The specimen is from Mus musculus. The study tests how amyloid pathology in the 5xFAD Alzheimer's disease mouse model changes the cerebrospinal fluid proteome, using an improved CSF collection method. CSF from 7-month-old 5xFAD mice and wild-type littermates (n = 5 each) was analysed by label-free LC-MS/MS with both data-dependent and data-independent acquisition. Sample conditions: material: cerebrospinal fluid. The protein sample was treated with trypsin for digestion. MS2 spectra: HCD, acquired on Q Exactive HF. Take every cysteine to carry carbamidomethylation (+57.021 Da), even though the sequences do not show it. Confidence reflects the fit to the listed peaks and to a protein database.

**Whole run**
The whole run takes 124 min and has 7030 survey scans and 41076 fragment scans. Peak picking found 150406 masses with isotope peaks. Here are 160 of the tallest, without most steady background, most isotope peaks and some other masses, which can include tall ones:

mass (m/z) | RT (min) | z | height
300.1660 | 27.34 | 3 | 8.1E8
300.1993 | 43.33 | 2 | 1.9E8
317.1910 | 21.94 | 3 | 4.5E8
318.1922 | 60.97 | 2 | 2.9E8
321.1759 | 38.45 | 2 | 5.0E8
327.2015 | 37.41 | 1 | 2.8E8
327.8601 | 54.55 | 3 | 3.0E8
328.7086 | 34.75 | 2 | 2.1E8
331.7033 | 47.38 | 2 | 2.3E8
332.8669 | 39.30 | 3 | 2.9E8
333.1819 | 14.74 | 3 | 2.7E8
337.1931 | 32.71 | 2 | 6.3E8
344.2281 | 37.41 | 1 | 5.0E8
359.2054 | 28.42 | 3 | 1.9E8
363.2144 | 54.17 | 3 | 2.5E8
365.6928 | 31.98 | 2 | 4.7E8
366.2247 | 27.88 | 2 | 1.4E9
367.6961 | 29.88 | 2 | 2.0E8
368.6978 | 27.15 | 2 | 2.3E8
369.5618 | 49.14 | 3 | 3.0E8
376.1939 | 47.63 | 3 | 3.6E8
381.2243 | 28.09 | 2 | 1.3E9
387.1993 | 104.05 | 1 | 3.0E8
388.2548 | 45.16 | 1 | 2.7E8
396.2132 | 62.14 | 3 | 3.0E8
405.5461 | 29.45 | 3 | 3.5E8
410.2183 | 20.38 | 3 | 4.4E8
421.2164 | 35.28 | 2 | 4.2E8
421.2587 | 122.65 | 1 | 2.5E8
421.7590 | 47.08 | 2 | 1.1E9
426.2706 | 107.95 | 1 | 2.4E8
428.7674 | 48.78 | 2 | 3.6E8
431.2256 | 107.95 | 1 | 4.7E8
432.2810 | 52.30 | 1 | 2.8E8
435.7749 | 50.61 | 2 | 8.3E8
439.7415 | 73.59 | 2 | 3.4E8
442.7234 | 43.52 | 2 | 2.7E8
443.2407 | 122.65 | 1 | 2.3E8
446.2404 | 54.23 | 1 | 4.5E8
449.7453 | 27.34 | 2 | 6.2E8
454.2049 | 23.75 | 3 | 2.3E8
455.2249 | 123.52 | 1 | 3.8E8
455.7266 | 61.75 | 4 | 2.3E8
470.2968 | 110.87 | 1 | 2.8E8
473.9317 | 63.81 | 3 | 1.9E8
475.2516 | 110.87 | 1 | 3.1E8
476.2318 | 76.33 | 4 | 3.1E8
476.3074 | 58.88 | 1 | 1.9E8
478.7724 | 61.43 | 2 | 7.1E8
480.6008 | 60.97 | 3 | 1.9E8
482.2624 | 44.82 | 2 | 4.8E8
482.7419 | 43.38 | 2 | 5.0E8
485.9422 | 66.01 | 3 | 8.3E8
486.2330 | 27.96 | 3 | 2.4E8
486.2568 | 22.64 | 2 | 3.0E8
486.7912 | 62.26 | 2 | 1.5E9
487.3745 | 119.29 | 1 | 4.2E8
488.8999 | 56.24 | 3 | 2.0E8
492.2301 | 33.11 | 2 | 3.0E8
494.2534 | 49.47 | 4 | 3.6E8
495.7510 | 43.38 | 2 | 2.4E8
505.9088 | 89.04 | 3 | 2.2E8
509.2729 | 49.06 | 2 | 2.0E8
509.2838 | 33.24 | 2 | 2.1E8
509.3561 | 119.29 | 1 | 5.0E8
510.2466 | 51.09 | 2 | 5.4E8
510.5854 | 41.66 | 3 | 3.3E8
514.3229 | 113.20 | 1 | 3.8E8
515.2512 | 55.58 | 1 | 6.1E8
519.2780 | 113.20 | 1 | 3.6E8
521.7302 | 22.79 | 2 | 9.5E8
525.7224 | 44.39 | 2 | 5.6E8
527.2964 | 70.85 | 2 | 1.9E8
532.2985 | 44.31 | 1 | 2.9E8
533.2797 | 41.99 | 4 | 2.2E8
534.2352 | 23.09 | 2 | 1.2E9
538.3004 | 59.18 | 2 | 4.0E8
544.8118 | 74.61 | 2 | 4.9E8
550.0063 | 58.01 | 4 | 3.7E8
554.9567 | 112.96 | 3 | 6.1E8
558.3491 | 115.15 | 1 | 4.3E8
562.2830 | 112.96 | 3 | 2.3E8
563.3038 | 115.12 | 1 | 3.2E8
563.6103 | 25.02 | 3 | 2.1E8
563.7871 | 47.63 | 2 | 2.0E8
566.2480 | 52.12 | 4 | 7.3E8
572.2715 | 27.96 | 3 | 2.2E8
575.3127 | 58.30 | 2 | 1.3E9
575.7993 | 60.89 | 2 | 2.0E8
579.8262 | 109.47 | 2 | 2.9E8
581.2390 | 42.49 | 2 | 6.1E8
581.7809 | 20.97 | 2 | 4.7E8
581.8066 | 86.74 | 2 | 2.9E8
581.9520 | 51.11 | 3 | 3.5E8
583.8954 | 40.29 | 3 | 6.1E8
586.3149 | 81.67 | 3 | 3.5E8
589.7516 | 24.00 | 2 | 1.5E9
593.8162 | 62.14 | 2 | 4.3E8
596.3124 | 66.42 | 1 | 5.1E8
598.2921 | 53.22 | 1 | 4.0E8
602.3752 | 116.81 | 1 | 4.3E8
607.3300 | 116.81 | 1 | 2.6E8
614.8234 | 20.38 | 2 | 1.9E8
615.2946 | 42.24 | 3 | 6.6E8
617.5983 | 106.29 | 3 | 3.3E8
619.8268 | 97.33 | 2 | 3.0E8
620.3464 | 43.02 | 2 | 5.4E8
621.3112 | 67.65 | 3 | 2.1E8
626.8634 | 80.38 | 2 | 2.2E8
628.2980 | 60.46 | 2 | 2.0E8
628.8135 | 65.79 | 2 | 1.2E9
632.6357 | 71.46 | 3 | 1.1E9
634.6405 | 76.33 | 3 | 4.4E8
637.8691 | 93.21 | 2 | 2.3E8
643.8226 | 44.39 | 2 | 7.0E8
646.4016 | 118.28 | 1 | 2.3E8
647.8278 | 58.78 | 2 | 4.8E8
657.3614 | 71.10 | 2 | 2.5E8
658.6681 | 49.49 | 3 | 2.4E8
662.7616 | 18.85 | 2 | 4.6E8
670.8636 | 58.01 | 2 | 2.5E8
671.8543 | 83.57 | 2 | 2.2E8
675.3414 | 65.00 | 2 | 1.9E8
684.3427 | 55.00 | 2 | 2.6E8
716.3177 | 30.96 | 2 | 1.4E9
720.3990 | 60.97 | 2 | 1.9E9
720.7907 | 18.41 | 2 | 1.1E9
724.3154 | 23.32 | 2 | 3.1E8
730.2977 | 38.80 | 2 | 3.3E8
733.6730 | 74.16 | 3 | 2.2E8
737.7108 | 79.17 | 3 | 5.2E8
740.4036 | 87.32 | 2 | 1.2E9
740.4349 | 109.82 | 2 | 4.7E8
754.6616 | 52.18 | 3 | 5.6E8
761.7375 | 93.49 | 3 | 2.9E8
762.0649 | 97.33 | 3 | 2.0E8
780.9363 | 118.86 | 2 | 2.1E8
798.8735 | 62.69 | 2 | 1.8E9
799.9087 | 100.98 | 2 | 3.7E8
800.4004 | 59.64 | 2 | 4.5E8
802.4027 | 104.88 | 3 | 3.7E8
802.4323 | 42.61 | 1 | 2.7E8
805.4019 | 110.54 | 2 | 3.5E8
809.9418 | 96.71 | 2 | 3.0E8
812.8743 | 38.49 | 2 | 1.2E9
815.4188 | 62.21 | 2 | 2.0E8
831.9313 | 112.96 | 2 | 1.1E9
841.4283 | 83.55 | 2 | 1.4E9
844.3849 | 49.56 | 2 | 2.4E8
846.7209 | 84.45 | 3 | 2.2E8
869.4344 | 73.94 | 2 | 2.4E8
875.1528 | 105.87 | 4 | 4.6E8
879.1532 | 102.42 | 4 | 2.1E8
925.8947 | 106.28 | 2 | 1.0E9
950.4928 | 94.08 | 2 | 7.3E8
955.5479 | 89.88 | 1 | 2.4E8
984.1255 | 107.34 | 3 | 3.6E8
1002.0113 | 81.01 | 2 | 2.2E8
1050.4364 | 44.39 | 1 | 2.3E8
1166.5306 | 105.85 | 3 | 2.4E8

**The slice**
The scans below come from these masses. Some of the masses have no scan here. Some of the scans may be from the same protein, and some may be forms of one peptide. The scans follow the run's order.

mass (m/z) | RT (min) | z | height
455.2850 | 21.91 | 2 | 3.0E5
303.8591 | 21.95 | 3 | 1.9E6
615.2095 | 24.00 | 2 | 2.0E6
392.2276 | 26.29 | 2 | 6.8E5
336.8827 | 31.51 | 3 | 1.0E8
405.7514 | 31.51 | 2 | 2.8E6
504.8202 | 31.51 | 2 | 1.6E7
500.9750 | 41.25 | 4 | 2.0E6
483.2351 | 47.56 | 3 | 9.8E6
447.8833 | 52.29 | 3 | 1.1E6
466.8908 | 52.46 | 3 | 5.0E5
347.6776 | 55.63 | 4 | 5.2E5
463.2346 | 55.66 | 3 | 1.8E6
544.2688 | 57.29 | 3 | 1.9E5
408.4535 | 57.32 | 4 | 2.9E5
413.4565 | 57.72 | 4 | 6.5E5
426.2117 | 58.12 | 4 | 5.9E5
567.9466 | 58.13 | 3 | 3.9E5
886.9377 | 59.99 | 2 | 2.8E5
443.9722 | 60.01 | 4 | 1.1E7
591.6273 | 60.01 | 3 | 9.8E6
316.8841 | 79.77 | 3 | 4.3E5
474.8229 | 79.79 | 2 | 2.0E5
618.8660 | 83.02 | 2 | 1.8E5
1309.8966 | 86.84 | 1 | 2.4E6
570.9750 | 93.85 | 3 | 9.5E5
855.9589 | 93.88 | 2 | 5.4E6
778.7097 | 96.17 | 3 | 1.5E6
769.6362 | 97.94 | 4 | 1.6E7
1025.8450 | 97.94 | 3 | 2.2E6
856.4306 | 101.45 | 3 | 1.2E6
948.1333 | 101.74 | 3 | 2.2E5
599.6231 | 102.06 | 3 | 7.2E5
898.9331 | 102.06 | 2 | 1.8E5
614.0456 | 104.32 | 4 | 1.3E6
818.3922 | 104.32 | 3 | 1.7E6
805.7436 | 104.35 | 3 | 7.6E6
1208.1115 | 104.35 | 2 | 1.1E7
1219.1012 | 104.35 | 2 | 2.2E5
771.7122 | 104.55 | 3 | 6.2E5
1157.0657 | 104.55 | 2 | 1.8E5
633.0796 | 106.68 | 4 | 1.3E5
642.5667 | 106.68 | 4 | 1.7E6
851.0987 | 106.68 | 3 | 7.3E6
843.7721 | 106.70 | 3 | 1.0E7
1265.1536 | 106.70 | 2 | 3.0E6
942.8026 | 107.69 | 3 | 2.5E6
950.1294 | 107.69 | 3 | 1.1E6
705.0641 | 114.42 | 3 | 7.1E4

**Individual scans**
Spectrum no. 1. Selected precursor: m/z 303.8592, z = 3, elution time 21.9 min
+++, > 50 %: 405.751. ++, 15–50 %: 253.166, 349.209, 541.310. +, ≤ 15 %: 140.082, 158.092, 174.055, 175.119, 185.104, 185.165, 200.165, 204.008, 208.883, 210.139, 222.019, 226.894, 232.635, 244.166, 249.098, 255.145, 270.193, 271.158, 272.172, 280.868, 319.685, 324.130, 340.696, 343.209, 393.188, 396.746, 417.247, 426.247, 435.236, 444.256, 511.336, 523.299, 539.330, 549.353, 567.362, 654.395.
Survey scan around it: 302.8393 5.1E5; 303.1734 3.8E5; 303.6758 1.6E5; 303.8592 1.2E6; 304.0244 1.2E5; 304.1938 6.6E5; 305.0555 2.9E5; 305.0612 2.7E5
Possible peptides:
1. VLRPTAPR: confident, 99%
Protein: Complement C4-B (C4b, P01029)
Peak assignments: y7^2 at 405.75, y5 at 541.31, y6^2 at 349.21, y2 at 272.17, y2-NH3 at 255.15, y1 at 175.12, int LR at 270.19, y5^2 at 271.16, a2 at 185.17, y4 at 444.26, y6-NH3^2 at 340.70, y7-H2O^2 at 396.75, y3 at 343.21, y5-H2O at 523.30, y1-NH3 at 158.09, y4-H2O at 426.25, b5 at 567.36, b5-H2O at 549.35

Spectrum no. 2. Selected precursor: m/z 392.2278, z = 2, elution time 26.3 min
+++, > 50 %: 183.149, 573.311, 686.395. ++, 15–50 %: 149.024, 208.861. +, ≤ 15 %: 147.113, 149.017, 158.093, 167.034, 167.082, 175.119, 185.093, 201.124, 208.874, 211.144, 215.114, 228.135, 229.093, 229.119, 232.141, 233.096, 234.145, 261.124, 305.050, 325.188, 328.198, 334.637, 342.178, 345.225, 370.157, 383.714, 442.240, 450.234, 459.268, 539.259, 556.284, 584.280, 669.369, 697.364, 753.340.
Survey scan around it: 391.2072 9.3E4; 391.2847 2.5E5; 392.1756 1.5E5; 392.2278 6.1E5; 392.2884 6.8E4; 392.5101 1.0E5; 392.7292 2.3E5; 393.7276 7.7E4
Possible peptides:
1. PLNNLGR: confident, 99%
Protein: Complement C4-B (C4b, P01029)
Peak assignments: y5 at 573.31, y6 at 686.40, a2 at 183.15, b2 at 211.14, y4 at 459.27, y5-NH3 at 556.28, y1 at 175.12, y6-NH3 at 669.37, y3 at 345.23, y2 at 232.14, int LNN at 342.18, int NN at 229.09, p-NH3^2 at 383.71, b3 at 325.19, y3-NH3 at 328.20, y1-NH3 at 158.09, int LN at 228.14, y4-NH3 at 442.24, y2-NH3 at 215.11

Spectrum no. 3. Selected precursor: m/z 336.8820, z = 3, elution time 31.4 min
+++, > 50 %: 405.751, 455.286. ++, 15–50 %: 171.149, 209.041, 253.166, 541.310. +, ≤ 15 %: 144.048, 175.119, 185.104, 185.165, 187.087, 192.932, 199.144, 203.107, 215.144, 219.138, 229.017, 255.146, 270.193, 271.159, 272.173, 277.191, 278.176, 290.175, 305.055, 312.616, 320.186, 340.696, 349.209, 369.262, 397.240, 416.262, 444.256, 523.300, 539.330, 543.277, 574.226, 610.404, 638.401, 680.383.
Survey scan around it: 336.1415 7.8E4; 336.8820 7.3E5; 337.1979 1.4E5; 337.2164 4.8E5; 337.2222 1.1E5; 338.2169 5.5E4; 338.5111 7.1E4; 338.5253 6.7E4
Relative to scan 1, the neutral mass is about 99.07 Da heavier. Recurring here: scan 1's y1, y2, y4, y5, y5^2, y6^2 and y7^2.
Possible peptides:
1. VVLRPTAPR: confident, 99%
Protein: Complement C4-B (C4b, P01029)
Peak assignments: y7^2 at 405.75, y8^2 at 455.29, y5 at 541.31, a2 at 171.15, y2-NH3 at 255.15, int LR at 270.19, y1 at 175.12, y5^2 at 271.16, y6^2 at 349.21, b2 at 199.14, y6-NH3 at 680.38, int VLR at 369.26, y2 at 272.17, y4 at 444.26, y6-NH3^2 at 340.70, y7-NH3^2 at 397.24, y5-H2O at 523.30

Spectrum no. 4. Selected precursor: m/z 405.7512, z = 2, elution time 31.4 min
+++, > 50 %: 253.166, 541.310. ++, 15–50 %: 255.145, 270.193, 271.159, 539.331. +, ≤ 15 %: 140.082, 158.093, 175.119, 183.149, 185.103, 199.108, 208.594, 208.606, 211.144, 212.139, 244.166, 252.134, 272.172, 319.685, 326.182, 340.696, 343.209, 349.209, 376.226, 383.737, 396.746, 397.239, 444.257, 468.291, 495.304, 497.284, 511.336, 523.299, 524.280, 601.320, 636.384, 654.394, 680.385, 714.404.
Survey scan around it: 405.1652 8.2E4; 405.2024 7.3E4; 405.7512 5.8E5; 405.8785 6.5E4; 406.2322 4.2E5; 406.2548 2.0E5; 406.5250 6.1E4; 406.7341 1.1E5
Compared with scan 1, the neutral mass is about 99.07 Da lighter. Recurring here: scan 1's y1, y2, y3, y4, y5, y5^2 and y6^2. Moved by the same mass: that scan's b5 to 468.29 (b4 here).
Possible peptides:
1. LRPTAPR: confident, 99%
Protein: Complement C4-B (C4b, P01029)
Peak assignments: y5 at 541.31, b2-NH3 at 253.17, b2 at 270.19, b5 at 539.33, y2-NH3 at 255.15, y5^2 at 271.16, y1 at 175.12, a5 at 511.34, y4 at 444.26, y6-NH3^2 at 340.70, y5-H2O at 523.30, y6^2 at 349.21, y6-NH3 at 680.39, y2 at 272.17, y1-NH3 at 158.09, y3 at 343.21, p-NH3^2 at 397.24, b6 at 636.38, y5-NH3 at 524.28, p-H2O^2 at 396.75, y3-NH3 at 326.18, b4 at 468.29, int PT at 199.11

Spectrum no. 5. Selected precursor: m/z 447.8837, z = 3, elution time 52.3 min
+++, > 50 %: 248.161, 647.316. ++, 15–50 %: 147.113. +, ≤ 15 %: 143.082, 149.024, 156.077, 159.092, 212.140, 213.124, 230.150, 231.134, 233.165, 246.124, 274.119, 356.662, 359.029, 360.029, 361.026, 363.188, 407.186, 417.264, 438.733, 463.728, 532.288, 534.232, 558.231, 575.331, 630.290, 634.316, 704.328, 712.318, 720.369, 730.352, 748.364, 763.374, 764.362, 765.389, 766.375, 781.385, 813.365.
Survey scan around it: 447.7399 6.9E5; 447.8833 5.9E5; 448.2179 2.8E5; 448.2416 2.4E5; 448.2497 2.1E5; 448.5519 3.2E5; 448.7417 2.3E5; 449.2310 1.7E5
Possible peptides:
1. AASWLTHQGSFH: fairly confident, 85%
Protein: Complement C4-B (C4b, P01029)
Peak assignments: y1 at 156.08, b2 at 143.08, y6^2 at 356.66, immonium W at 159.09, y7 at 813.37, y5-NH3 at 558.23, y6 at 712.32, y7^2 at 407.19, y8^2 at 463.73

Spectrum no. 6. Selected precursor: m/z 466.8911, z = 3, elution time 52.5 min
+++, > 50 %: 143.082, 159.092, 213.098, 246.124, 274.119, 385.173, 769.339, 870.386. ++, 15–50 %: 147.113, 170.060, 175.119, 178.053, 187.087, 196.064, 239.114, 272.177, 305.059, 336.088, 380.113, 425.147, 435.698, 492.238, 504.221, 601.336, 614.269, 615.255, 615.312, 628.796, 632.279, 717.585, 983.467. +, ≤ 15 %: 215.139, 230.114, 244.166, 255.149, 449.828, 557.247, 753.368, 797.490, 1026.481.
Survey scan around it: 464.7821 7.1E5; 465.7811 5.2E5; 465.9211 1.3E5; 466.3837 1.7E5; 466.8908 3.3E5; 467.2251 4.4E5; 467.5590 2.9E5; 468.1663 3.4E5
Compared with scan 5, this peptide measures about 57.02 Da heavier. Recurring here: that scan's b2. Shifted by that mass, divided by the ion's charge: scan 5's y1 to 213.10 (y2 here), y6 to 769.34 (y7 here), y6^2 to 385.17 (y7^2 here), y7 to 870.39 (y8 here), y7^2 to 435.70 (y8^2 here).
Possible peptides:
1. AASWLTHQGSFHG: confident, 99%
Protein: Complement C4-B (C4b, P01029)
Peak assignments: int SW at 274.12, y2 at 213.10, immonium W at 159.09, int SW-CO at 246.12, b2 at 143.08, y7 at 769.34, y7^2 at 385.17, y8 at 870.39, y5 at 504.22, y6-NH3 at 615.26, y8^2 at 435.70, y9^2 at 492.24, y9 at 983.47, int TH at 239.11, y6 at 632.28, y11^2 at 628.80, y6-H2O at 614.27, b3 at 230.11, int LT at 215.14

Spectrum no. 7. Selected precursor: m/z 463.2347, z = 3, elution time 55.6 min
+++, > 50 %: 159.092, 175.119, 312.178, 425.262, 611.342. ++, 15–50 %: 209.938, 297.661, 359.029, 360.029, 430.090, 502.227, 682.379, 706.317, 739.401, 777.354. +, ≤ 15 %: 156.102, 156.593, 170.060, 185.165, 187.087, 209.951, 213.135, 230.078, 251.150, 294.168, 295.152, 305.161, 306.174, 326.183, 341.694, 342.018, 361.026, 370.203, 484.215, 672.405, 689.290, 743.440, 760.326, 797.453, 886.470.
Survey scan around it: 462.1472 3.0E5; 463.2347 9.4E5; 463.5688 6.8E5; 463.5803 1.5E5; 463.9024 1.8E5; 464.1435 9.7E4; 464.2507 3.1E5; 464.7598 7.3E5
Possible peptides:
1. KNDGSFGAWLHR: confident, 99%
Protein: Complement C4-B (C4b, P01029)
Peak assignments: y3 at 425.26, immonium W at 159.09, y4 at 611.34, y2 at 312.18, y1 at 175.12, y6 at 739.40, b5 at 502.23, y4-NH3^2 at 297.66, y5 at 682.38, b8 at 777.35, b7 at 706.32, y4^2 at 306.17, b5-H2O at 484.22, y7 at 886.47, int ND at 230.08, y2^2 at 156.59, y2-NH3 at 295.15, b8-NH3 at 760.33, y5^2 at 341.69, y3^2 at 213.14, b7-NH3 at 689.29, int LH at 251.15, y6^2 at 370.20, y2-H2O at 294.17

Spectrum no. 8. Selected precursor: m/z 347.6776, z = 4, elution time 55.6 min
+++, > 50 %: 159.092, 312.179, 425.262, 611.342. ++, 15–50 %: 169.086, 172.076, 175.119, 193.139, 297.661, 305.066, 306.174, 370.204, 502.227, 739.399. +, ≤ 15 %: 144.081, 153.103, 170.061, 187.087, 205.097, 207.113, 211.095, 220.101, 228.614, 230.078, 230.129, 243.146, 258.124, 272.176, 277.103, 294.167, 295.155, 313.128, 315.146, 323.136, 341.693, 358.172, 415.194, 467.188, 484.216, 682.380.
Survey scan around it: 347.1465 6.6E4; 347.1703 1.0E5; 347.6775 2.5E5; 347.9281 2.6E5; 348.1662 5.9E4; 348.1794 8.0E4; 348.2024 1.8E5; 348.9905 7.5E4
Same neutral mass as scan 7, in a different charge state and at about the same time. Recurring here: scan 7's y2, y3, y4, y4^2, y5, y5^2, y6 and y6^2.
Possible peptides:
1. KNDGSFGAWLHR: confident, 99%
Protein: Complement C4-B (C4b, P01029)
Peak assignments: immonium W at 159.09, y3 at 425.26, y2 at 312.18, y4 at 611.34, y1 at 175.12, y4-NH3^2 at 297.66, y6^2 at 370.20, y6 at 739.40, y4^2 at 306.17, b5 at 502.23, b5-H2O at 484.22, b3 at 358.17, int GAW at 315.15, y2-NH3 at 295.16, int FG at 205.10, int ND at 230.08, b2 at 243.15, y5^2 at 341.69, b4 at 415.19, int AW-CO at 230.13, int AW at 258.12, y5 at 682.38, y2-H2O at 294.17

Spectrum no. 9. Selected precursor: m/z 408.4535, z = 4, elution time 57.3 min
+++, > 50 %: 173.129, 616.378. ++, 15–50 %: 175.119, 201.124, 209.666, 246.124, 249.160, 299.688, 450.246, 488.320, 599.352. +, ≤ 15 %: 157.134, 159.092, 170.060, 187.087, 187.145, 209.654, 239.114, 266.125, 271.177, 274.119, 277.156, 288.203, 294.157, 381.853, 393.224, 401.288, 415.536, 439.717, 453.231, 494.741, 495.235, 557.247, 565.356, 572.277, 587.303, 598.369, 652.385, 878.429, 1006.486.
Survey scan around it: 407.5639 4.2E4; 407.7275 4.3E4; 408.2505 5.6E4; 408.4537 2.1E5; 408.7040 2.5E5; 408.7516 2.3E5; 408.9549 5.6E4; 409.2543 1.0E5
Possible peptides:
1. SWLTHQGSFHGAFR: confident, 99%
Protein: Complement C4-B (C4b, P01029)
Peak assignments: y4 at 450.25, a2 at 246.12, y1 at 175.12, y10^3 at 381.85, y9-NH3^2 at 495.24, y5^2 at 294.16, y5 at 587.30, y8 at 878.43, immonium W at 159.09, y11^3 at 415.54, y10^2 at 572.28, b2 at 274.12, y8^2 at 439.72, y9-H2O^2 at 494.74, y9 at 1006.49, int HGA at 266.13, y12^3 at 453.23, y3 at 393.22

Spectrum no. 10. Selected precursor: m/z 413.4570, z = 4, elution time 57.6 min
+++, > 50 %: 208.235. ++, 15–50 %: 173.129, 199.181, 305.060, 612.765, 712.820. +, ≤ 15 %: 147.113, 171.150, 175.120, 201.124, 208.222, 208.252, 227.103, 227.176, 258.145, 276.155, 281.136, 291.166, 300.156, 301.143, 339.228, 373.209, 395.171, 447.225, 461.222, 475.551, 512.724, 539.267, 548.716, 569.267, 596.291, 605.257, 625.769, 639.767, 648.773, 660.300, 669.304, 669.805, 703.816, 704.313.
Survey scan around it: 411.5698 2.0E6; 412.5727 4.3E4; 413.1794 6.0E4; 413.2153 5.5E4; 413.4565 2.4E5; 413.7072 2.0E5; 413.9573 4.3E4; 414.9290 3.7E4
Possible peptides:
1. ILSLAQEQVGNSPEK + a calcium ion in place of two protons (+37.947 Da) (site open): tentative, 40%
Protein: Complement C4-B (C4b, P01029) (or a close relative), if the peptide is right
Peak assignments: a2 at 199.18, y13^2 at 712.82, y11^2 at 612.77, y1 at 147.11, y3 at 373.21, y2-H2O at 258.15, y13-NH3^2 at 704.31, y12^2 13C at 669.81, b2 at 227.18, y12^2 at 669.30, y13-H2O^2 at 703.82, y12-H2O^2 at 660.30, y2 at 276.16

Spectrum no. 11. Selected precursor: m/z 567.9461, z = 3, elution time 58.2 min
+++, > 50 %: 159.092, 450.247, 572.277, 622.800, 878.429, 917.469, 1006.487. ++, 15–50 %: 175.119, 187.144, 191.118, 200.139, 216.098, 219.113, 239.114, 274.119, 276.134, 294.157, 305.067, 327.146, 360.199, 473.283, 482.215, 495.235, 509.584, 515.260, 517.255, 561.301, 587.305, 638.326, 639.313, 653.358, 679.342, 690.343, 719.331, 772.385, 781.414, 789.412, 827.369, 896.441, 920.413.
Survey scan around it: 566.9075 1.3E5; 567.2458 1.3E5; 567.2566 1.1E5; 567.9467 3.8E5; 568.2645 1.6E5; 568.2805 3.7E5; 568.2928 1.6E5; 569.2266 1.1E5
Compared with scan 9, this peptide measures about 71.03 Da heavier. Shared peaks include scan 9's y1, y4, y5, y5^2, y8, y9 and y10^2.
Possible peptides:
1. ASWLTHQGSFHGAFR: confident, 99%
Protein: Complement C4-B (C4b, P01029)
Peak assignments: immonium W at 159.09, y4 at 450.25, y10^2 at 572.28, y8 at 878.43, y11^2 at 622.80, y9 at 1006.49, y1 at 175.12, int AF-CO at 191.12, y12^2 at 679.34, int GAF at 276.13, int TH at 239.11, b3-H2O at 327.15, y5 at 587.31, y13^2 at 772.39, y5^2 at 294.16, int SW at 274.12, y9-NH3^2 at 495.24, int AF at 219.11, y13^3 at 515.26

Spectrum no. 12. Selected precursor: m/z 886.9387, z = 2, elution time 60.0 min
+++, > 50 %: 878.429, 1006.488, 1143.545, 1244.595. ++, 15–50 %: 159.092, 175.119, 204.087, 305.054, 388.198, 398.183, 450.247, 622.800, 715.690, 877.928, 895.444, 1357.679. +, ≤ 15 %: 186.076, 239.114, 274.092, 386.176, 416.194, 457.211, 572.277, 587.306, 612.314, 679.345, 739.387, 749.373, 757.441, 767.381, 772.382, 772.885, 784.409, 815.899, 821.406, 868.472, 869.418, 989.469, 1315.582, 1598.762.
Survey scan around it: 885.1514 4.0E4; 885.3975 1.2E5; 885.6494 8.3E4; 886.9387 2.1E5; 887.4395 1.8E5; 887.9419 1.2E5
Compared with scan 11, the neutral mass is about 71.05 Da heavier. Recurring here: that scan's y4, y5, y8, y9, y10^2, y11^2, y12^2 and y13^2.
Possible peptides:
1. AASWLTHQGSFHGAFR: confident, 99%
Protein: Complement C4-B (C4b, P01029)
Peak assignments: y8 at 878.43, y11 at 1244.60, y10 at 1143.55, y9 at 1006.49, immonium W at 159.09, y11^2 at 622.80, y4 at 450.25, b4-H2O at 398.18, p-H2O^2 at 877.93, a4 at 388.20, y12 at 1357.68, y1 at 175.12, b8 at 895.44, y10^2 at 572.28, y5 at 587.31, y13^2 13C at 772.89, b4 at 416.19, y13^2 at 772.38, y9-NH3 at 989.47, y7 at 821.41, y14^2 at 815.90, b6-H2O at 612.31, y12^2 at 679.35, b7 at 767.38, a7 at 739.39, b7-H2O at 749.37, b15 at 1598.76, int TH at 239.11

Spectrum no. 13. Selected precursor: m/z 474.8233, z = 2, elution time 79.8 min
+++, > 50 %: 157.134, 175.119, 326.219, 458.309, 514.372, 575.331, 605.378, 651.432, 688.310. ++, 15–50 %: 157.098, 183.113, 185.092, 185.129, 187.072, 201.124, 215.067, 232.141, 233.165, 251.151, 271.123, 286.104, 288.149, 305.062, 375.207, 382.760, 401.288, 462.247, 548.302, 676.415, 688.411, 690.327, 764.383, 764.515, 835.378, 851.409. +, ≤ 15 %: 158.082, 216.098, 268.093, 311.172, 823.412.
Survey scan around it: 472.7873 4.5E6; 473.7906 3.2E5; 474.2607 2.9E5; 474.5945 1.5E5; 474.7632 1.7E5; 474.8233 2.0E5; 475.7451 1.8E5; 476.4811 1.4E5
Possible peptides:
1. ALLHLLLR: confident, 99%
Protein: Complement C4-B (C4b, P01029) (or a close relative)
Peak assignments: y5 at 651.43, y5^2 at 326.22, y4 at 514.37, a2 at 157.13, y1 at 175.12, y6 at 764.52, y3 at 401.29, b2 at 185.13, y6^2 at 382.76

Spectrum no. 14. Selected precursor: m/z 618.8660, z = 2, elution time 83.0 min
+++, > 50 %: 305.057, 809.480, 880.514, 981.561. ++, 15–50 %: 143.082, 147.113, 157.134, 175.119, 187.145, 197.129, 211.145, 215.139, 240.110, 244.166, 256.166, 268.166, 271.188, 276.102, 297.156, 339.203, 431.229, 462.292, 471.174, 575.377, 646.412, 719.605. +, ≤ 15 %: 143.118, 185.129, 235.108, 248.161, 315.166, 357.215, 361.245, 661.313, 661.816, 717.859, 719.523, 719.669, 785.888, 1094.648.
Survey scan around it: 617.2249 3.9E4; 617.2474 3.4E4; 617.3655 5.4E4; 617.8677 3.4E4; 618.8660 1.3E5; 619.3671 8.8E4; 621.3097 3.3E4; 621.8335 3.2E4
Possible peptides:
1. AAITAYALTLTK: confident, 99%
Protein: Complement C4-B (C4b, P01029) (or a close relative)
Peak assignments: y9 at 981.56, y7 at 809.48, y8 at 880.51, y6 at 646.41, int IT at 215.14, y4 at 462.29, int IT-CO at 187.15, y1 at 147.11, int IT-H2O at 197.13, b3 at 256.17, b2 at 143.08, int AI-CO at 157.13, y5 at 575.38, b4-H2O at 339.20, y2 at 248.16, int AY at 235.11, int AI at 185.13, y3 at 361.25, y10 at 1094.65, b4 at 357.22

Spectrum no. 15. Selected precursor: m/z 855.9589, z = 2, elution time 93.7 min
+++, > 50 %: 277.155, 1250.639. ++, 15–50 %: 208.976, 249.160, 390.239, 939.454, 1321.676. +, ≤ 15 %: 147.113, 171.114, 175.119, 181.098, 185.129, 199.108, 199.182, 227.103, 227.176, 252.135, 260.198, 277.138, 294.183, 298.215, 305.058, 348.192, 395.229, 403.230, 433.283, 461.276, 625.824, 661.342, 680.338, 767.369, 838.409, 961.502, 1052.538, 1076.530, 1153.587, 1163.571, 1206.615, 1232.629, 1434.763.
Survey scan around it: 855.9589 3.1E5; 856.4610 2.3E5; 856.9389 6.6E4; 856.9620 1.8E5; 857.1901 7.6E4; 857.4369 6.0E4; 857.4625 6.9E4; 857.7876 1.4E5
Possible peptides:
1. IYLAPTLTASNYLDR: confident, 99%
Protein: Complement C4-B (C4b, P01029) (or a close relative)
Peak assignments: y11 at 1250.64, b2 at 277.16, a2 at 249.16, b3 at 390.24, y8 at 939.45, y12 at 1321.68, y9 at 1052.54, y7 at 838.41, y1 at 175.12, int YLA at 348.19, y11^2 at 625.82, y13 at 1434.76, y6 at 767.37, y10 at 1153.59, int PT at 199.11, b4 at 461.28, y11-H2O at 1232.63, a4 at 433.28, int PT-CO at 171.11, y5 at 680.34, y3 at 403.23, y12^2 at 661.34, int PT-H2O at 181.10, int LA at 185.13

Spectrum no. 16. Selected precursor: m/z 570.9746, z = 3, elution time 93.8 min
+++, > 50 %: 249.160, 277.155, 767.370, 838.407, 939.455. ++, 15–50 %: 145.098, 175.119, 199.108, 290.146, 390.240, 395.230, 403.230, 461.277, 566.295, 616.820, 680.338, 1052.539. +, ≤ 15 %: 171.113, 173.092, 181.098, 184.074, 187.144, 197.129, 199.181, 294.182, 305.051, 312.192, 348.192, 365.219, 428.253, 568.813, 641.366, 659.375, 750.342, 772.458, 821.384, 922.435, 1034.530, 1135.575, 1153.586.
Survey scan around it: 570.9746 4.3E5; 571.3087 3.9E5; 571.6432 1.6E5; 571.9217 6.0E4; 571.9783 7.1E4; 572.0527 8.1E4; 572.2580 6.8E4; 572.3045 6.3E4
Same neutral mass as scan 15, in a different charge state and at about the same time. Recurring here: that scan's y1, y3, y5, y6, y7, y8, y9 and y10.
Possible peptides:
1. IYLAPTLTASNYLDR: confident, 99%
Protein: Complement C4-B (C4b, P01029) (or a close relative)
Peak assignments: y6 at 767.37, a2 at 249.16, b2 at 277.16, y7 at 838.41, y8 at 939.46, y1 at 175.12, y5 at 680.34, y4 at 566.30, y3 at 403.23, b3 at 390.24, b4 at 461.28, y11-H2O^2 at 616.82, int PT at 199.11, y9 at 1052.54, y2 at 290.15, int TA-CO at 145.10, int PT-CO at 171.11, int PT-H2O at 181.10, int PTL-H2O at 294.18, y8-NH3 at 922.44, int YLA at 348.19, b6-H2O at 641.37, b6 at 659.38, y6-NH3 at 750.34, b7 at 772.46, y10 at 1153.59, int TA at 173.09, y7-NH3 at 821.38, y9-H2O at 1034.53, y10-H2O at 1135.58, int PTL at 312.19

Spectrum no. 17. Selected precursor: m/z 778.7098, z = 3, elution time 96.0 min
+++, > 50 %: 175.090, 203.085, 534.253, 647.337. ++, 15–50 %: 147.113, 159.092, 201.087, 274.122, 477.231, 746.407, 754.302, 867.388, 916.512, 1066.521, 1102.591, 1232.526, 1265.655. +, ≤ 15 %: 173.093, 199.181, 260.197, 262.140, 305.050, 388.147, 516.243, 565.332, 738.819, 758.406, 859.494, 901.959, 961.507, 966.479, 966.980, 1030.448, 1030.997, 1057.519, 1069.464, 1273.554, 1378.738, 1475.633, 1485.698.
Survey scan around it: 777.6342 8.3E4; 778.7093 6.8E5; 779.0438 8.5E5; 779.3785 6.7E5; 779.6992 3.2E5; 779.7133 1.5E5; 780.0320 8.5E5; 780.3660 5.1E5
Possible peptides:
1. AMAEETGEHLYWGLVLGSQDK: confident, 99%
Protein: Complement C4-B (C4b, P01029)
Peak assignments: a2 at 175.09, y5 at 534.25, y6 at 647.34, b2 at 203.09, y9 at 916.51, y19^2 at 1066.52, y7 at 746.41, y10 at 1102.59, y11 at 1265.66, immonium W at 159.09, y1 at 147.11, y4 at 477.23, int AE at 201.09, b3 at 274.12, b11 at 1232.53, y17^2 13C at 966.98, y16^2 at 901.96, y2 at 262.14, y18^2 at 1031.00, y12 at 1378.74, y17^2 at 966.48, y8 at 859.49, b13 at 1475.63, y13^2 at 758.41, int AE-CO at 173.09, b10 at 1069.46, y5-H2O at 516.24, y19-H2O^2 at 1057.52, int GSQD at 388.15

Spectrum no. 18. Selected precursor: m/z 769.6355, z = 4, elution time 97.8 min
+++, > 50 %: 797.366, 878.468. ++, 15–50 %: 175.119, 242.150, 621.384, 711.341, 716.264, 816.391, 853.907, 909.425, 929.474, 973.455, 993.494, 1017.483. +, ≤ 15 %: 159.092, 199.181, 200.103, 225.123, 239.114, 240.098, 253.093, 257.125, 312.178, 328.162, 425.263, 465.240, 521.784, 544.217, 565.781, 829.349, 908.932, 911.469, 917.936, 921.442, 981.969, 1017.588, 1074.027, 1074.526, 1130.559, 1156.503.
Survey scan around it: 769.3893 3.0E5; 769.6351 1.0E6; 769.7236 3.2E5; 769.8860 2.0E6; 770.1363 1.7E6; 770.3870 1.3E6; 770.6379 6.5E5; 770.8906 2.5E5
Possible peptides:
1. LQETASWLLAQQLGDGSFHDPCPVIHR: confident, 99%
Protein: Complement C4-B (C4b, P01029) (or a close relative)
Peak assignments: y7 at 878.47, y14^2 at 797.37, y15^2 at 853.91, y16-NH3^2 at 909.43, y12^2 at 711.34, y18^2 at 1017.48, y17-NH3^2 at 973.46, b2 at 242.15, y5 at 621.38, y1 at 175.12, b8 at 929.47, b7 at 816.39, y8 at 993.49, y19^2 13C at 1074.53, int AQ at 200.10, y2 at 312.18, b8-H2O at 911.47, y9 at 1130.56, y16^2 at 917.94, immonium W at 159.09, y17^2 at 981.97, y19^2 at 1074.03, y9^2 at 565.78, y3 at 425.26, int QQ at 257.13, b2-NH3 at 225.12, y16-H2O^2 at 908.93, int AQQ at 328.16, int HD at 253.09

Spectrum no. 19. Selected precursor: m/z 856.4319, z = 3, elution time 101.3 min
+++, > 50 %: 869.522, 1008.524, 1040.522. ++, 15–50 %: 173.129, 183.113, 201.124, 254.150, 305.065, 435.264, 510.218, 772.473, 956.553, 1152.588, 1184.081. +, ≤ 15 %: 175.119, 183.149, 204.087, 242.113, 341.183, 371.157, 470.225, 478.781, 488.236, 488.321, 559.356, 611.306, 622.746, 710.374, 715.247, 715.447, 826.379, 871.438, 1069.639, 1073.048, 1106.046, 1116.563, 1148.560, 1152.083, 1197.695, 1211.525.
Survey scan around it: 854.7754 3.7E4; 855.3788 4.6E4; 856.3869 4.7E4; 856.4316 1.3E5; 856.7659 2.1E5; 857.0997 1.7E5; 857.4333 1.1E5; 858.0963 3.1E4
Possible peptides:
1. VTASEPLETM(ox)GSEGALSPGGVASLLR + a sodium ion in place of a proton (+21.982 Da) (site open): doubtful, 35%
Protein: Complement C4-B (C4b, P01029), if the peptide is right
Peak assignments: y9 at 869.52, y21-CH4SO^2 at 1008.52, y21^2 at 1040.52, y10 at 956.55, y9^2 at 435.26, a2 at 173.13, y24-CH4SO^2 13C at 1152.59, b2-H2O at 183.11, b3-H2O at 254.15, b2 at 201.12, y8 at 772.47, y24^2 at 1184.08, y23^2 at 1148.56, y11 at 1069.64, y5 at 559.36, y24-CH4SO^2 at 1152.08, y23-CH4SO^2 at 1116.56, y10^2 at 478.78, y7 at 715.45, y1 at 175.12, b5-H2O at 470.23, b5 at 488.24, b4-H2O at 341.18, y4 at 488.32, y13 at 1197.70, int SPG at 242.11

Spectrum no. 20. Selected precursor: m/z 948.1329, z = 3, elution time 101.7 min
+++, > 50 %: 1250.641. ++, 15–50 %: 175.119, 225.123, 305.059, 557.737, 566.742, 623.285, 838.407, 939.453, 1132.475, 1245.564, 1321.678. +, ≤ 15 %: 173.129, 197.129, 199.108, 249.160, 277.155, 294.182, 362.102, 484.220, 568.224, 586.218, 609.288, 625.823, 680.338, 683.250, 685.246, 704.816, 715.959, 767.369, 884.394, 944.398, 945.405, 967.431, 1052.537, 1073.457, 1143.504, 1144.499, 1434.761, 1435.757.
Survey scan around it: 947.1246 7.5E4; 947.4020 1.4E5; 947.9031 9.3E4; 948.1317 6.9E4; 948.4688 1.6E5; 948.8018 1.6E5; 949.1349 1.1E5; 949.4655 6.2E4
Compared with scan 15, the neutral mass is about 1131.47 Da heavier. Recurring here: that scan's y6, y7, y8, y9, y11, y11^2, y12 and y13.
Possible peptides:
1. LPQGCAEQTM(ox)IYLAPTLTASNYLDR: confident, 99%
Protein: Complement C4-B (C4b, P01029)
Peak assignments: y11 at 1250.64, b10 at 1132.48, y8 at 939.45, b11 at 1245.56, y1 at 175.12, y12 at 1321.68, y7 at 838.41, y9 at 1052.54, y6 at 767.37, y11^2 at 625.82, b6-H2O at 609.29, b8 at 884.39, b9-H2O at 967.43, y13 13C at 1435.76, int IY at 277.16, int IY-CO at 249.16, int PT at 199.11, y13 at 1434.76, y5 at 680.34

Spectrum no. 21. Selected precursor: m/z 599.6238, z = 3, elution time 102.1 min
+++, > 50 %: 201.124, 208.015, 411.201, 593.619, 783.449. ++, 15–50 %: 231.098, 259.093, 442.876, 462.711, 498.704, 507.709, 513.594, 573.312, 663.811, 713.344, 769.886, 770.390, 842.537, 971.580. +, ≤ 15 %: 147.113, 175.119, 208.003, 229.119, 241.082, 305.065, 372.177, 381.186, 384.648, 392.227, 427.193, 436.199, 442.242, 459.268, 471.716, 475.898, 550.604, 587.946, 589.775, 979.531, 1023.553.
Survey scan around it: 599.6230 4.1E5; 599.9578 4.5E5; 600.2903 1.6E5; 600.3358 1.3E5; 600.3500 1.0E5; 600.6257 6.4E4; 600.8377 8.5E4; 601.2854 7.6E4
Compared with scan 2, this peptide measures about 1013.41 Da heavier. The peaks in common include that scan's y1, y4 and y5.
Possible peptides:
1. EELVYNLDPLNNLGR and a calcium ion in place of two protons (+37.947 Da), position not fixed by the fragments: fairly confident, 90%
Protein: Complement C4-B (C4b, P01029)
Peak assignments: y7 at 783.45, p-H2O^3 at 593.62, y11^2 at 663.81, y13^2 13C at 770.39, y13^2 at 769.89, y5 at 573.31, a2 at 231.10, y12^2 at 713.34, b2 at 259.09, y13^3 at 513.59, y1 at 175.12, y4 at 459.27, y12^3 at 475.90, y7^2 at 392.23, b2-H2O at 241.08, y4-NH3 at 442.24, b3 at 372.18

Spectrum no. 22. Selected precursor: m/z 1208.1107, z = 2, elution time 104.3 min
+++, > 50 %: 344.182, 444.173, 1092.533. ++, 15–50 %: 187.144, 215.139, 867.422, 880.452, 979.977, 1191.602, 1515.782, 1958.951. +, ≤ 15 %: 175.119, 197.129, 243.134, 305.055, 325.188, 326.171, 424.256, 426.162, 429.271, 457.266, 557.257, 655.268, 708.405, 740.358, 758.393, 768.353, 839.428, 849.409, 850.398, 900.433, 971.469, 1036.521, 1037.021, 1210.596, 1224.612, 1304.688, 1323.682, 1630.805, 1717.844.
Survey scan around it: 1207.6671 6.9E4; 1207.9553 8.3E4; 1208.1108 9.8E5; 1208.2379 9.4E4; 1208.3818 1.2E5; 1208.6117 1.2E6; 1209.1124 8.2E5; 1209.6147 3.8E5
Possible peptides:
1. TLEIPGSSDPNIVPDGDFSSLVR: confident, 99%
Protein: Complement C4-B (C4b, P01029)
Peak assignments: y10 at 1092.53, b3 at 344.18, int PGSSD at 444.17, y14 at 1515.78, y19^2 at 979.98, b2 at 215.14, y11 at 1191.60, y19 at 1958.95, y8 at 880.45, a2 at 187.14, y6 at 708.41, b4 at 457.27, y20^2 13C at 1037.02, a4 at 429.27, y1 at 175.12, b2-H2O at 197.13, y12 at 1304.69, y20^2 at 1036.52, int PNIV at 424.26, b13 at 1323.68, y19-NH3^2 at 971.47, int LE at 243.13, b12 at 1224.61, y15 at 1630.81, int PNI at 325.19, y16 at 1717.84, b3-H2O at 326.17, b9 at 900.43, y14^2 at 758.39

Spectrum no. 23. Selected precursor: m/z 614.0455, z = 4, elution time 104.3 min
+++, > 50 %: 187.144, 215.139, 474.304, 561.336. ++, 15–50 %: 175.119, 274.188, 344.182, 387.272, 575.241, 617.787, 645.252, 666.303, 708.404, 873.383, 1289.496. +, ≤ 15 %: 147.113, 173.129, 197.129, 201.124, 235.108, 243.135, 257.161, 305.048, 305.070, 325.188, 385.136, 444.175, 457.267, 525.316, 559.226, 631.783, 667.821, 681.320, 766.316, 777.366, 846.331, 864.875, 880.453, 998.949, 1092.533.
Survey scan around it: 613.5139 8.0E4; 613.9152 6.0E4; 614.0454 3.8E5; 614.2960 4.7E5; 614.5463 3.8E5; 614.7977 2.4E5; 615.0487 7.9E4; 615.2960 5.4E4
Relative to scan 22, this peptide measures about 37.95 Da heavier. The peaks in common include scan 22's b2, b3, b4, y1, y6, y8 and y10. Shifted by that mass, divided by the ion's charge: scan 22's y19^2 to 998.95.
Possible peptides:
1. TLEIPGSSDPNIVPDGDFSSLVR, carrying a calcium ion in place of two protons (+37.947 Da) at an undetermined site: fairly confident, 90%
Protein: Complement C4-B (C4b, P01029)
Peak assignments: a2 at 187.14, y5 at 561.34, y4 at 474.30, b2 at 215.14, b3 at 344.18, y1 at 175.12, y3 at 387.27, y6 at 708.40, y2 at 274.19, int PDGD at 385.14, y10 at 1092.53, y8 at 880.45, y19^2 at 998.95, b2-H2O at 197.13, y2-NH3 at 257.16, int LE at 243.14, int FS at 235.11, b4 at 457.27, int SL at 201.12, int SL-CO at 173.13, int PNI at 325.19

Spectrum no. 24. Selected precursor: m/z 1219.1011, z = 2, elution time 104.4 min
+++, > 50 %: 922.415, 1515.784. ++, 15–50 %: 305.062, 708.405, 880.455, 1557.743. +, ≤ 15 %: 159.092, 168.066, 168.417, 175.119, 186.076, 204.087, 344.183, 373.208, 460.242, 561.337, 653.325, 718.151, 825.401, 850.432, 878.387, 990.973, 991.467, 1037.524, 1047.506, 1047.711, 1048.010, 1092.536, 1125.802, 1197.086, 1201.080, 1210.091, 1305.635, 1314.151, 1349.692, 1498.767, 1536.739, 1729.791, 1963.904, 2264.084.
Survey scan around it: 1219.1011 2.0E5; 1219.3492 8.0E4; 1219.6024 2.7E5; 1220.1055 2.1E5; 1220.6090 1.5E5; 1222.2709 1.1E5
Possible peptides:
1. TLEIPGSSDPNIVPDGDFSSLVR, carrying a sodium ion in place of a proton (+21.982 Da) at an undetermined site: tentative, 40%
Protein: Complement C4-B (C4b, P01029), if the peptide is right
Peak assignments: b9 at 922.42, y14 at 1515.78, y8 at 880.46, y6 at 708.41, b15 at 1557.74, y20^2 13C at 1048.01, b17 at 1729.79, y20^2 at 1047.51, p-H2O^2 at 1210.09, y1 at 175.12, y19^2 13C at 991.47, b3 at 344.18, y10 at 1092.54, y19^2 at 990.97, b19 at 1963.90, y14-NH3 at 1498.77, y5 at 561.34

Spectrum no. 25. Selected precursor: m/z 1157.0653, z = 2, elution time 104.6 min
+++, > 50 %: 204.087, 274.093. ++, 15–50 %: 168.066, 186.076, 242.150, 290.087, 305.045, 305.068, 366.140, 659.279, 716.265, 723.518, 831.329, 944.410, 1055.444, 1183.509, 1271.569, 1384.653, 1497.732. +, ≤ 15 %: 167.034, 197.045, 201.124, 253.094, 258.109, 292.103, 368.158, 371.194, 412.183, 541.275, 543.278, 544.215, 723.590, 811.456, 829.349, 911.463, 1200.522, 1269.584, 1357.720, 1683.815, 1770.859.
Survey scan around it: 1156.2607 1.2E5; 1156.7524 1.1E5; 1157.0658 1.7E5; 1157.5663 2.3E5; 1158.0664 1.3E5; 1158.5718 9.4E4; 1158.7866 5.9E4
Possible peptides:
1. LQETASWLLAQQLGDGSFHDP: confident, 99%
Protein: Complement C4-B (C4b, P01029) (or a close relative)
Peak assignments: y12 at 1271.57, y13 at 1384.65, b2 at 242.15, y11-NH3 at 1183.51, y8 at 831.33, y10-NH3 at 1055.44, y14 at 1497.73, y6 at 659.28, y9 at 944.41, b8-H2O at 911.46, b5 at 543.28, b3 at 371.19, y3 at 368.16, y15 at 1683.82, y16 at 1770.86, y11 at 1200.52

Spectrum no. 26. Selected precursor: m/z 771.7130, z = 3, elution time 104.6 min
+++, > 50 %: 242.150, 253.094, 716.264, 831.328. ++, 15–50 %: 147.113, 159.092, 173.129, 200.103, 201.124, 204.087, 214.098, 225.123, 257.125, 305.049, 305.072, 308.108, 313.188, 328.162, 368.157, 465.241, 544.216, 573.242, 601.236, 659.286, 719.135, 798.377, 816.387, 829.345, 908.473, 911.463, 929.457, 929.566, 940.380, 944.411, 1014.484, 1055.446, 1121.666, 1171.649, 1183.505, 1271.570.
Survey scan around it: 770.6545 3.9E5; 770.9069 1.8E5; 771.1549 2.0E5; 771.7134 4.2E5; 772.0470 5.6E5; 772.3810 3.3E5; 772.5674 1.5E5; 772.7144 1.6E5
The same neutral mass as scan 25, in a different charge state and at about the same time. Shared peaks include scan 25's b2, y3, y6, y8, y9 and y12.
Possible peptides:
1. LQETASWLLAQQLGDGSFHDP: fairly confident, 90%
Protein: Complement C4-B (C4b, P01029) (or a close relative)
Peak assignments: y8 at 831.33, b2 at 242.15, int HD at 253.09, y9 at 944.41, y3 at 368.16, int AQ at 200.10, immonium W at 159.09, y10-NH3 at 1055.45, b7 at 816.39, y6 at 659.29, b8-H2O at 911.46, y12 at 1271.57, b2-NH3 at 225.12, int AQQ at 328.16, int LAQ at 313.19, int QQ at 257.13, y11-NH3 at 1183.51, b7-H2O at 798.38

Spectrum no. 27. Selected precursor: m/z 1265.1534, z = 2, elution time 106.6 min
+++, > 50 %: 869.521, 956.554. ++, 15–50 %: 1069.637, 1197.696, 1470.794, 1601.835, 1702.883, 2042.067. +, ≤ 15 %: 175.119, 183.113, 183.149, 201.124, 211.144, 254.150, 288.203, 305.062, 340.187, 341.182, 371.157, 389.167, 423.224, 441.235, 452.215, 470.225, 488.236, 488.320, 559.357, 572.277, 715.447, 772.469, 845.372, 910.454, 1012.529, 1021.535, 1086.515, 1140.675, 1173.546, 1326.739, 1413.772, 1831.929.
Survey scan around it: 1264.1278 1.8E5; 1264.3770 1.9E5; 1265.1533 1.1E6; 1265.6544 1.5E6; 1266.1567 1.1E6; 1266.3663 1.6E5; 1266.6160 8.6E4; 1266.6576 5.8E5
Possible peptides:
1. VTASEPLETMGSEGALSPGGVASLLR: confident, 99%
Protein: Complement C4-B (C4b, P01029)
Peak assignments: y9 at 869.52, y10 at 956.55, y16 at 1470.79, y13 at 1197.70, y11 at 1069.64, y18 at 1702.88, y17 at 1601.84, y21 at 2042.07, int EPL at 340.19, y14 at 1326.74, y5 at 559.36, y15 at 1413.77, y21^2 at 1021.54, y1 at 175.12, y4 at 488.32, int PLET at 441.24, y12 at 1140.68, y19 at 1831.93, b5-H2O at 470.23, b3-H2O at 254.15, b5 at 488.24, y21-H2O^2 at 1012.53, y2 at 288.20, int PL at 211.14, b2 at 201.12, b4-H2O at 341.18, b9-H2O at 910.45, b2-H2O at 183.11, y8 at 772.47, int PLETM at 572.28, int PL-CO at 183.15, int TASE at 389.17, y7 at 715.45

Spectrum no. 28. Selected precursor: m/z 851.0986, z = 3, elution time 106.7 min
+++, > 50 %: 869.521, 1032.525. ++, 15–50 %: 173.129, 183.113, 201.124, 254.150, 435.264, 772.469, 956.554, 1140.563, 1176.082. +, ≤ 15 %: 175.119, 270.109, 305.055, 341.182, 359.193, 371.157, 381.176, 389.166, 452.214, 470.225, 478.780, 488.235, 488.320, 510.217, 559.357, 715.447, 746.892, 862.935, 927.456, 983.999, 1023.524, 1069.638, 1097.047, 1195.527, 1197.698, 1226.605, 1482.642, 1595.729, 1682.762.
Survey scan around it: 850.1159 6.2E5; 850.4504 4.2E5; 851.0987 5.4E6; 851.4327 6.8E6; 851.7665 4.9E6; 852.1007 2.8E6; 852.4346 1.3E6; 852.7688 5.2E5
Possible peptides: unknown

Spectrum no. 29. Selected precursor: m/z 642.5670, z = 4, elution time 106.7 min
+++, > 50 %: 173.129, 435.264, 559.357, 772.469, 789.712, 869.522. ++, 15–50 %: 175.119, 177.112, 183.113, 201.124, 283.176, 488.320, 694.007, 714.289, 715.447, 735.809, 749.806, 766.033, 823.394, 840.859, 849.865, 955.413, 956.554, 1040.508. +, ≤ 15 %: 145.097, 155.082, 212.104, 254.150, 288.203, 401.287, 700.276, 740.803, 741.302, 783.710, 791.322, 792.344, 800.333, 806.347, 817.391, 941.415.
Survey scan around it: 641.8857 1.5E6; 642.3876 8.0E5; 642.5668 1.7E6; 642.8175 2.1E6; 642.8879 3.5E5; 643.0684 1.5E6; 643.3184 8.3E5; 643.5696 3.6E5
Possible peptides:
1. VTASEPLETMGSEGALSPGGVASLLR, carrying a potassium ion in place of a proton (+37.956 Da) at an undetermined site: tentative, 40%
Protein: Complement C4-B (C4b, P01029), if the peptide is right
Peak assignments: y5 at 559.36, y9 at 869.52, a2 at 173.13, y9^2 at 435.26, y8 at 772.47, y4 at 488.32, b2 at 201.12, y7 at 715.45, b2-H2O at 183.11, y1 at 175.12, y10 at 956.55, y21^2 at 1040.51, y3 at 401.29, b3-H2O at 254.15, int PGG at 212.10, int PG at 155.08, y2 at 288.20

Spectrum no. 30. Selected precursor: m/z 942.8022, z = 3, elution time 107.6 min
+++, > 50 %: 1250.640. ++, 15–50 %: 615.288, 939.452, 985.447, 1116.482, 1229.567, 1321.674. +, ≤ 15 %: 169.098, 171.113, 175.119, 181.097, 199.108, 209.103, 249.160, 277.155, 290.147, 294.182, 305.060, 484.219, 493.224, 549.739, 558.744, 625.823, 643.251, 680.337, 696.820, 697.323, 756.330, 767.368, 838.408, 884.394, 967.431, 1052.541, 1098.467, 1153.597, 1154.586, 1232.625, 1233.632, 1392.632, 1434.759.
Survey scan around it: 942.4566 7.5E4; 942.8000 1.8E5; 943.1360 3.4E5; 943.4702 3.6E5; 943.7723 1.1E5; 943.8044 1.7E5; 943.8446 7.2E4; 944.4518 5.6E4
Relative to scan 20, the neutral mass is about 15.99 Da lighter. The peaks in common include scan 20's y6, y7, y8, y9, y11, y11^2, y12 and y13. Moved by the same mass: that scan's b10 to 1116.48, b11 to 1229.57.
Possible peptides:
1. LPQGCAEQTMIYLAPTLTASNYLDR: fairly confident, 95%
Protein: Complement C4-B (C4b, P01029)
Peak assignments: y11 at 1250.64, b11 at 1229.57, b10 at 1116.48, y8 at 939.45, y12 at 1321.67, b9 at 985.45, y1 at 175.12, y7 at 838.41, b9-H2O at 967.43, y6 at 767.37, int IY at 277.16, y11^2 at 625.82, b12 at 1392.63, y9 at 1052.54, int PT at 199.11, int PT-H2O at 181.10, int IY-CO at 249.16, y11-H2O 13C at 1233.63, y11-H2O at 1232.63, y10 at 1153.60, y5 at 680.34, int PQGCAE at 643.25, b10-H2O at 1098.47, b8 at 884.39, y2 at 290.15, b7 at 756.33, y13 at 1434.76, int PT-CO at 171.11, int AP at 169.10

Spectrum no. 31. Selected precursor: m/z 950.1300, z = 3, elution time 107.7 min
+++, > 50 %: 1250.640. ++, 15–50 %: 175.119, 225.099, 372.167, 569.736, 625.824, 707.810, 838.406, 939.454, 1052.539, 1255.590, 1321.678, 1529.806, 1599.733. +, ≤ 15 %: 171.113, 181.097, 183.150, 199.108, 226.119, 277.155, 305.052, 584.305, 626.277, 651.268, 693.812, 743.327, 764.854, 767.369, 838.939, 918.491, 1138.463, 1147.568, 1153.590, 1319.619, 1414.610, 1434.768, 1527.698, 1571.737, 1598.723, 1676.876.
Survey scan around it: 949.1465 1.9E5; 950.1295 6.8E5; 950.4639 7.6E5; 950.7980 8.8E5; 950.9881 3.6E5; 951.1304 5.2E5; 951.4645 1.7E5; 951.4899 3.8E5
Compared with scan 30, the neutral mass is about 21.98 Da heavier. Shared peaks include that scan's y7, y8, y9, y10, y11, y11^2, y12 and y13. Moved by the same mass: scan 30's b10 to 1138.46, b12 to 1414.61.
Possible peptides:
1. LPQGCAEQTMIYLAPTLTASNYLDR, carrying a sodium ion in place of a proton (+21.982 Da) at an undetermined site: fairly confident, 90%
Protein: Complement C4-B (C4b, P01029)
Peak assignments: y11 at 1250.64, y8 at 939.45, y12 at 1321.68, y11^2 at 625.82, y7 at 838.41, y22^2 at 1255.59, y1 at 175.12, y9 at 1052.54, b14 13C at 1599.73, b14 at 1598.72, y6 at 767.37, y10 at 1153.59, b10 at 1138.46, int PQ at 226.12, b12 at 1414.61, y23^2 at 1319.62, int IY at 277.16, y13 at 1434.77, int PT at 199.11, b13 at 1527.70, int PT-H2O at 181.10, a2 at 183.15, int PT-CO at 171.11

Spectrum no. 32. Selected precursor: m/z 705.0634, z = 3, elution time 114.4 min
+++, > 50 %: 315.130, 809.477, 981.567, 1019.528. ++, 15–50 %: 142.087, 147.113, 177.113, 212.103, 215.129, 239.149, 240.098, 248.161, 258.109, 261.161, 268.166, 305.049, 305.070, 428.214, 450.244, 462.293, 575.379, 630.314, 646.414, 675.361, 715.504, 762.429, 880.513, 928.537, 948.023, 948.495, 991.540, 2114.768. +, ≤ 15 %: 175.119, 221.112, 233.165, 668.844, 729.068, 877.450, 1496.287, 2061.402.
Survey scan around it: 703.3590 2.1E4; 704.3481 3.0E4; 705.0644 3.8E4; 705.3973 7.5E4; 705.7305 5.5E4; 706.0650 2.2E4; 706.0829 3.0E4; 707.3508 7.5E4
Relative to scan 14, the neutral mass is about 876.45 Da heavier. Shared peaks include that scan's y1, y2, y4, y5, y6, y7, y8 and y9. Shifted by that mass: scan 14's b2 to 1019.53 (b12 here).
Possible peptides:
1. (fo)-ASAGLLGAHAAAITAYALTLTK: fairly confident, 85%
Protein: Complement C4-B (C4b, P01029) (or a close relative)
Peak assignments: b4 at 315.13, b12 at 1019.53, y7 at 809.48, y9 at 981.57, b11 at 948.50, b5 at 428.21, b3-H2O at 240.10, y8 at 880.51, y6 at 646.41, b3 at 258.11, y4 at 462.29, y19^2 at 928.54, y1 at 147.11, y2 at 248.16, a12 at 991.54, y5 at 575.38, b10 at 877.45

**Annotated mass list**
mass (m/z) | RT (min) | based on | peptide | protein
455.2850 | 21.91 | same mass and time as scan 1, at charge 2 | VLRPTAPR | C4b
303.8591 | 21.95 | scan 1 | VLRPTAPR | C4b
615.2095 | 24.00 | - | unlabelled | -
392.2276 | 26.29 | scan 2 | PLNNLGR | C4b
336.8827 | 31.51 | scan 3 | VVLRPTAPR | C4b
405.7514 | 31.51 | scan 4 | LRPTAPR | C4b
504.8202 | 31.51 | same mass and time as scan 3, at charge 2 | VVLRPTAPR | C4b
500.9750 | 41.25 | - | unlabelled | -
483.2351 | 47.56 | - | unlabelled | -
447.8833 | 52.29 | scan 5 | AASWLTHQGSFH | C4b
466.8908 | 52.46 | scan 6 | AASWLTHQGSFHG | C4b
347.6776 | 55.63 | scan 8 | KNDGSFGAWLHR | C4b
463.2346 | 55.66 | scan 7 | KNDGSFGAWLHR | C4b
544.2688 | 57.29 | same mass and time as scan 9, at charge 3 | SWLTHQGSFHGAFR | C4b
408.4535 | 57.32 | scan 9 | SWLTHQGSFHGAFR | C4b
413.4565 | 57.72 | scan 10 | ILSLAQEQVGNSPEK + a calcium ion in place of two protons (+37.947 Da) (site open) (only a guess) | C4b (or a close relative), if the peptide is right
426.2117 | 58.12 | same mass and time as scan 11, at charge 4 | ASWLTHQGSFHGAFR | C4b
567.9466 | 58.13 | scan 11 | ASWLTHQGSFHGAFR | C4b
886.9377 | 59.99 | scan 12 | AASWLTHQGSFHGAFR | C4b
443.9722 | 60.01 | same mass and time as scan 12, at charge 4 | AASWLTHQGSFHGAFR | C4b
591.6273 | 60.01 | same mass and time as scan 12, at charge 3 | AASWLTHQGSFHGAFR | C4b
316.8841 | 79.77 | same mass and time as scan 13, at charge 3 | ALLHLLLR | C4b (or a close relative)
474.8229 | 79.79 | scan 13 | ALLHLLLR | C4b (or a close relative)
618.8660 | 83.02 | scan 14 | AAITAYALTLTK | C4b (or a close relative)
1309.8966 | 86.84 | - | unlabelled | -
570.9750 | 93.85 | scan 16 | IYLAPTLTASNYLDR | C4b (or a close relative)
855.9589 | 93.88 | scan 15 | IYLAPTLTASNYLDR | C4b (or a close relative)
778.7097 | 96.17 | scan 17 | AMAEETGEHLYWGLVLGSQDK | C4b
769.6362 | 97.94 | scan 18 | LQETASWLLAQQLGDGSFHDPCPVIHR | C4b (or a close relative)
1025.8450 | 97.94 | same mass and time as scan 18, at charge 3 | LQETASWLLAQQLGDGSFHDPCPVIHR | C4b (or a close relative)
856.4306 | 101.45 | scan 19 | VTASEPLETM(ox)GSEGALSPGGVASLLR + a sodium ion in place of a proton (+21.982 Da) (site open) (only a guess) | C4b, if the peptide is right
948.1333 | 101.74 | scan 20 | LPQGCAEQTM(ox)IYLAPTLTASNYLDR | C4b
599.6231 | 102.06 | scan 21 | EELVYNLDPLNNLGR and a calcium ion in place of two protons (+37.947 Da), position not fixed by the fragments | C4b
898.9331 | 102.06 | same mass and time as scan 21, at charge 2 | EELVYNLDPLNNLGR plus a calcium ion in place of two protons (+37.947 Da), site not determined | C4b
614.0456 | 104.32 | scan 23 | TLEIPGSSDPNIVPDGDFSSLVR with a calcium ion in place of two protons (+37.947 Da) (unlocalised) | C4b
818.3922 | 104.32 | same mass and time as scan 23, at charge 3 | TLEIPGSSDPNIVPDGDFSSLVR + a calcium ion in place of two protons (+37.947 Da) (site open) | C4b
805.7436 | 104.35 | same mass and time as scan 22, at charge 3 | TLEIPGSSDPNIVPDGDFSSLVR | C4b
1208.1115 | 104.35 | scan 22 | TLEIPGSSDPNIVPDGDFSSLVR | C4b
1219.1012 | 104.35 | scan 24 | TLEIPGSSDPNIVPDGDFSSLVR plus a sodium ion in place of a proton (+21.982 Da), site not determined (only a guess) | C4b, if the peptide is right
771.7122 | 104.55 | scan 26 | LQETASWLLAQQLGDGSFHDP | C4b (or a close relative)
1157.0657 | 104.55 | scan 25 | LQETASWLLAQQLGDGSFHDP | C4b (or a close relative)
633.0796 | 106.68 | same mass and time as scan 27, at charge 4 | VTASEPLETMGSEGALSPGGVASLLR | C4b
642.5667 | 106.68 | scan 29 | VTASEPLETMGSEGALSPGGVASLLR and a potassium ion in place of a proton (+37.956 Da), position not fixed by the fragments (only a guess) | C4b, if the peptide is right
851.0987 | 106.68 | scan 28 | unlabelled | -
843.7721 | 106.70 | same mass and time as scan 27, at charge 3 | VTASEPLETMGSEGALSPGGVASLLR | C4b
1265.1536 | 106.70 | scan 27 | VTASEPLETMGSEGALSPGGVASLLR | C4b
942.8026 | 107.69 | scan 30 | LPQGCAEQTMIYLAPTLTASNYLDR | C4b
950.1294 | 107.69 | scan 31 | LPQGCAEQTMIYLAPTLTASNYLDR, carrying a sodium ion in place of a proton (+21.982 Da) at an undetermined site | C4b
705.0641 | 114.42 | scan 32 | (fo)-ASAGLLGAHAAAITAYALTLTK | C4b (or a close relative)

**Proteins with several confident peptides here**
- Scans 1, 2, 3, 4, 5, 6, 7, 8, 9, 11, 12, 13, 14, 15, 16, 17, 18, 20, 21, 22, 23, 25, 26, 27, 30, 31 and 32: 21 peptides of Complement C4-B (C4b, P01029). These scans cover residues 938-1026, 1057-1068, 1096-1122, 1179-1200, 1215-1244, 1264-1271 and 1281-1296 of its 1738 residues. 6 of the peptides could also come from a close relative. Scans 10, 19, 24 and 29 may belong here too.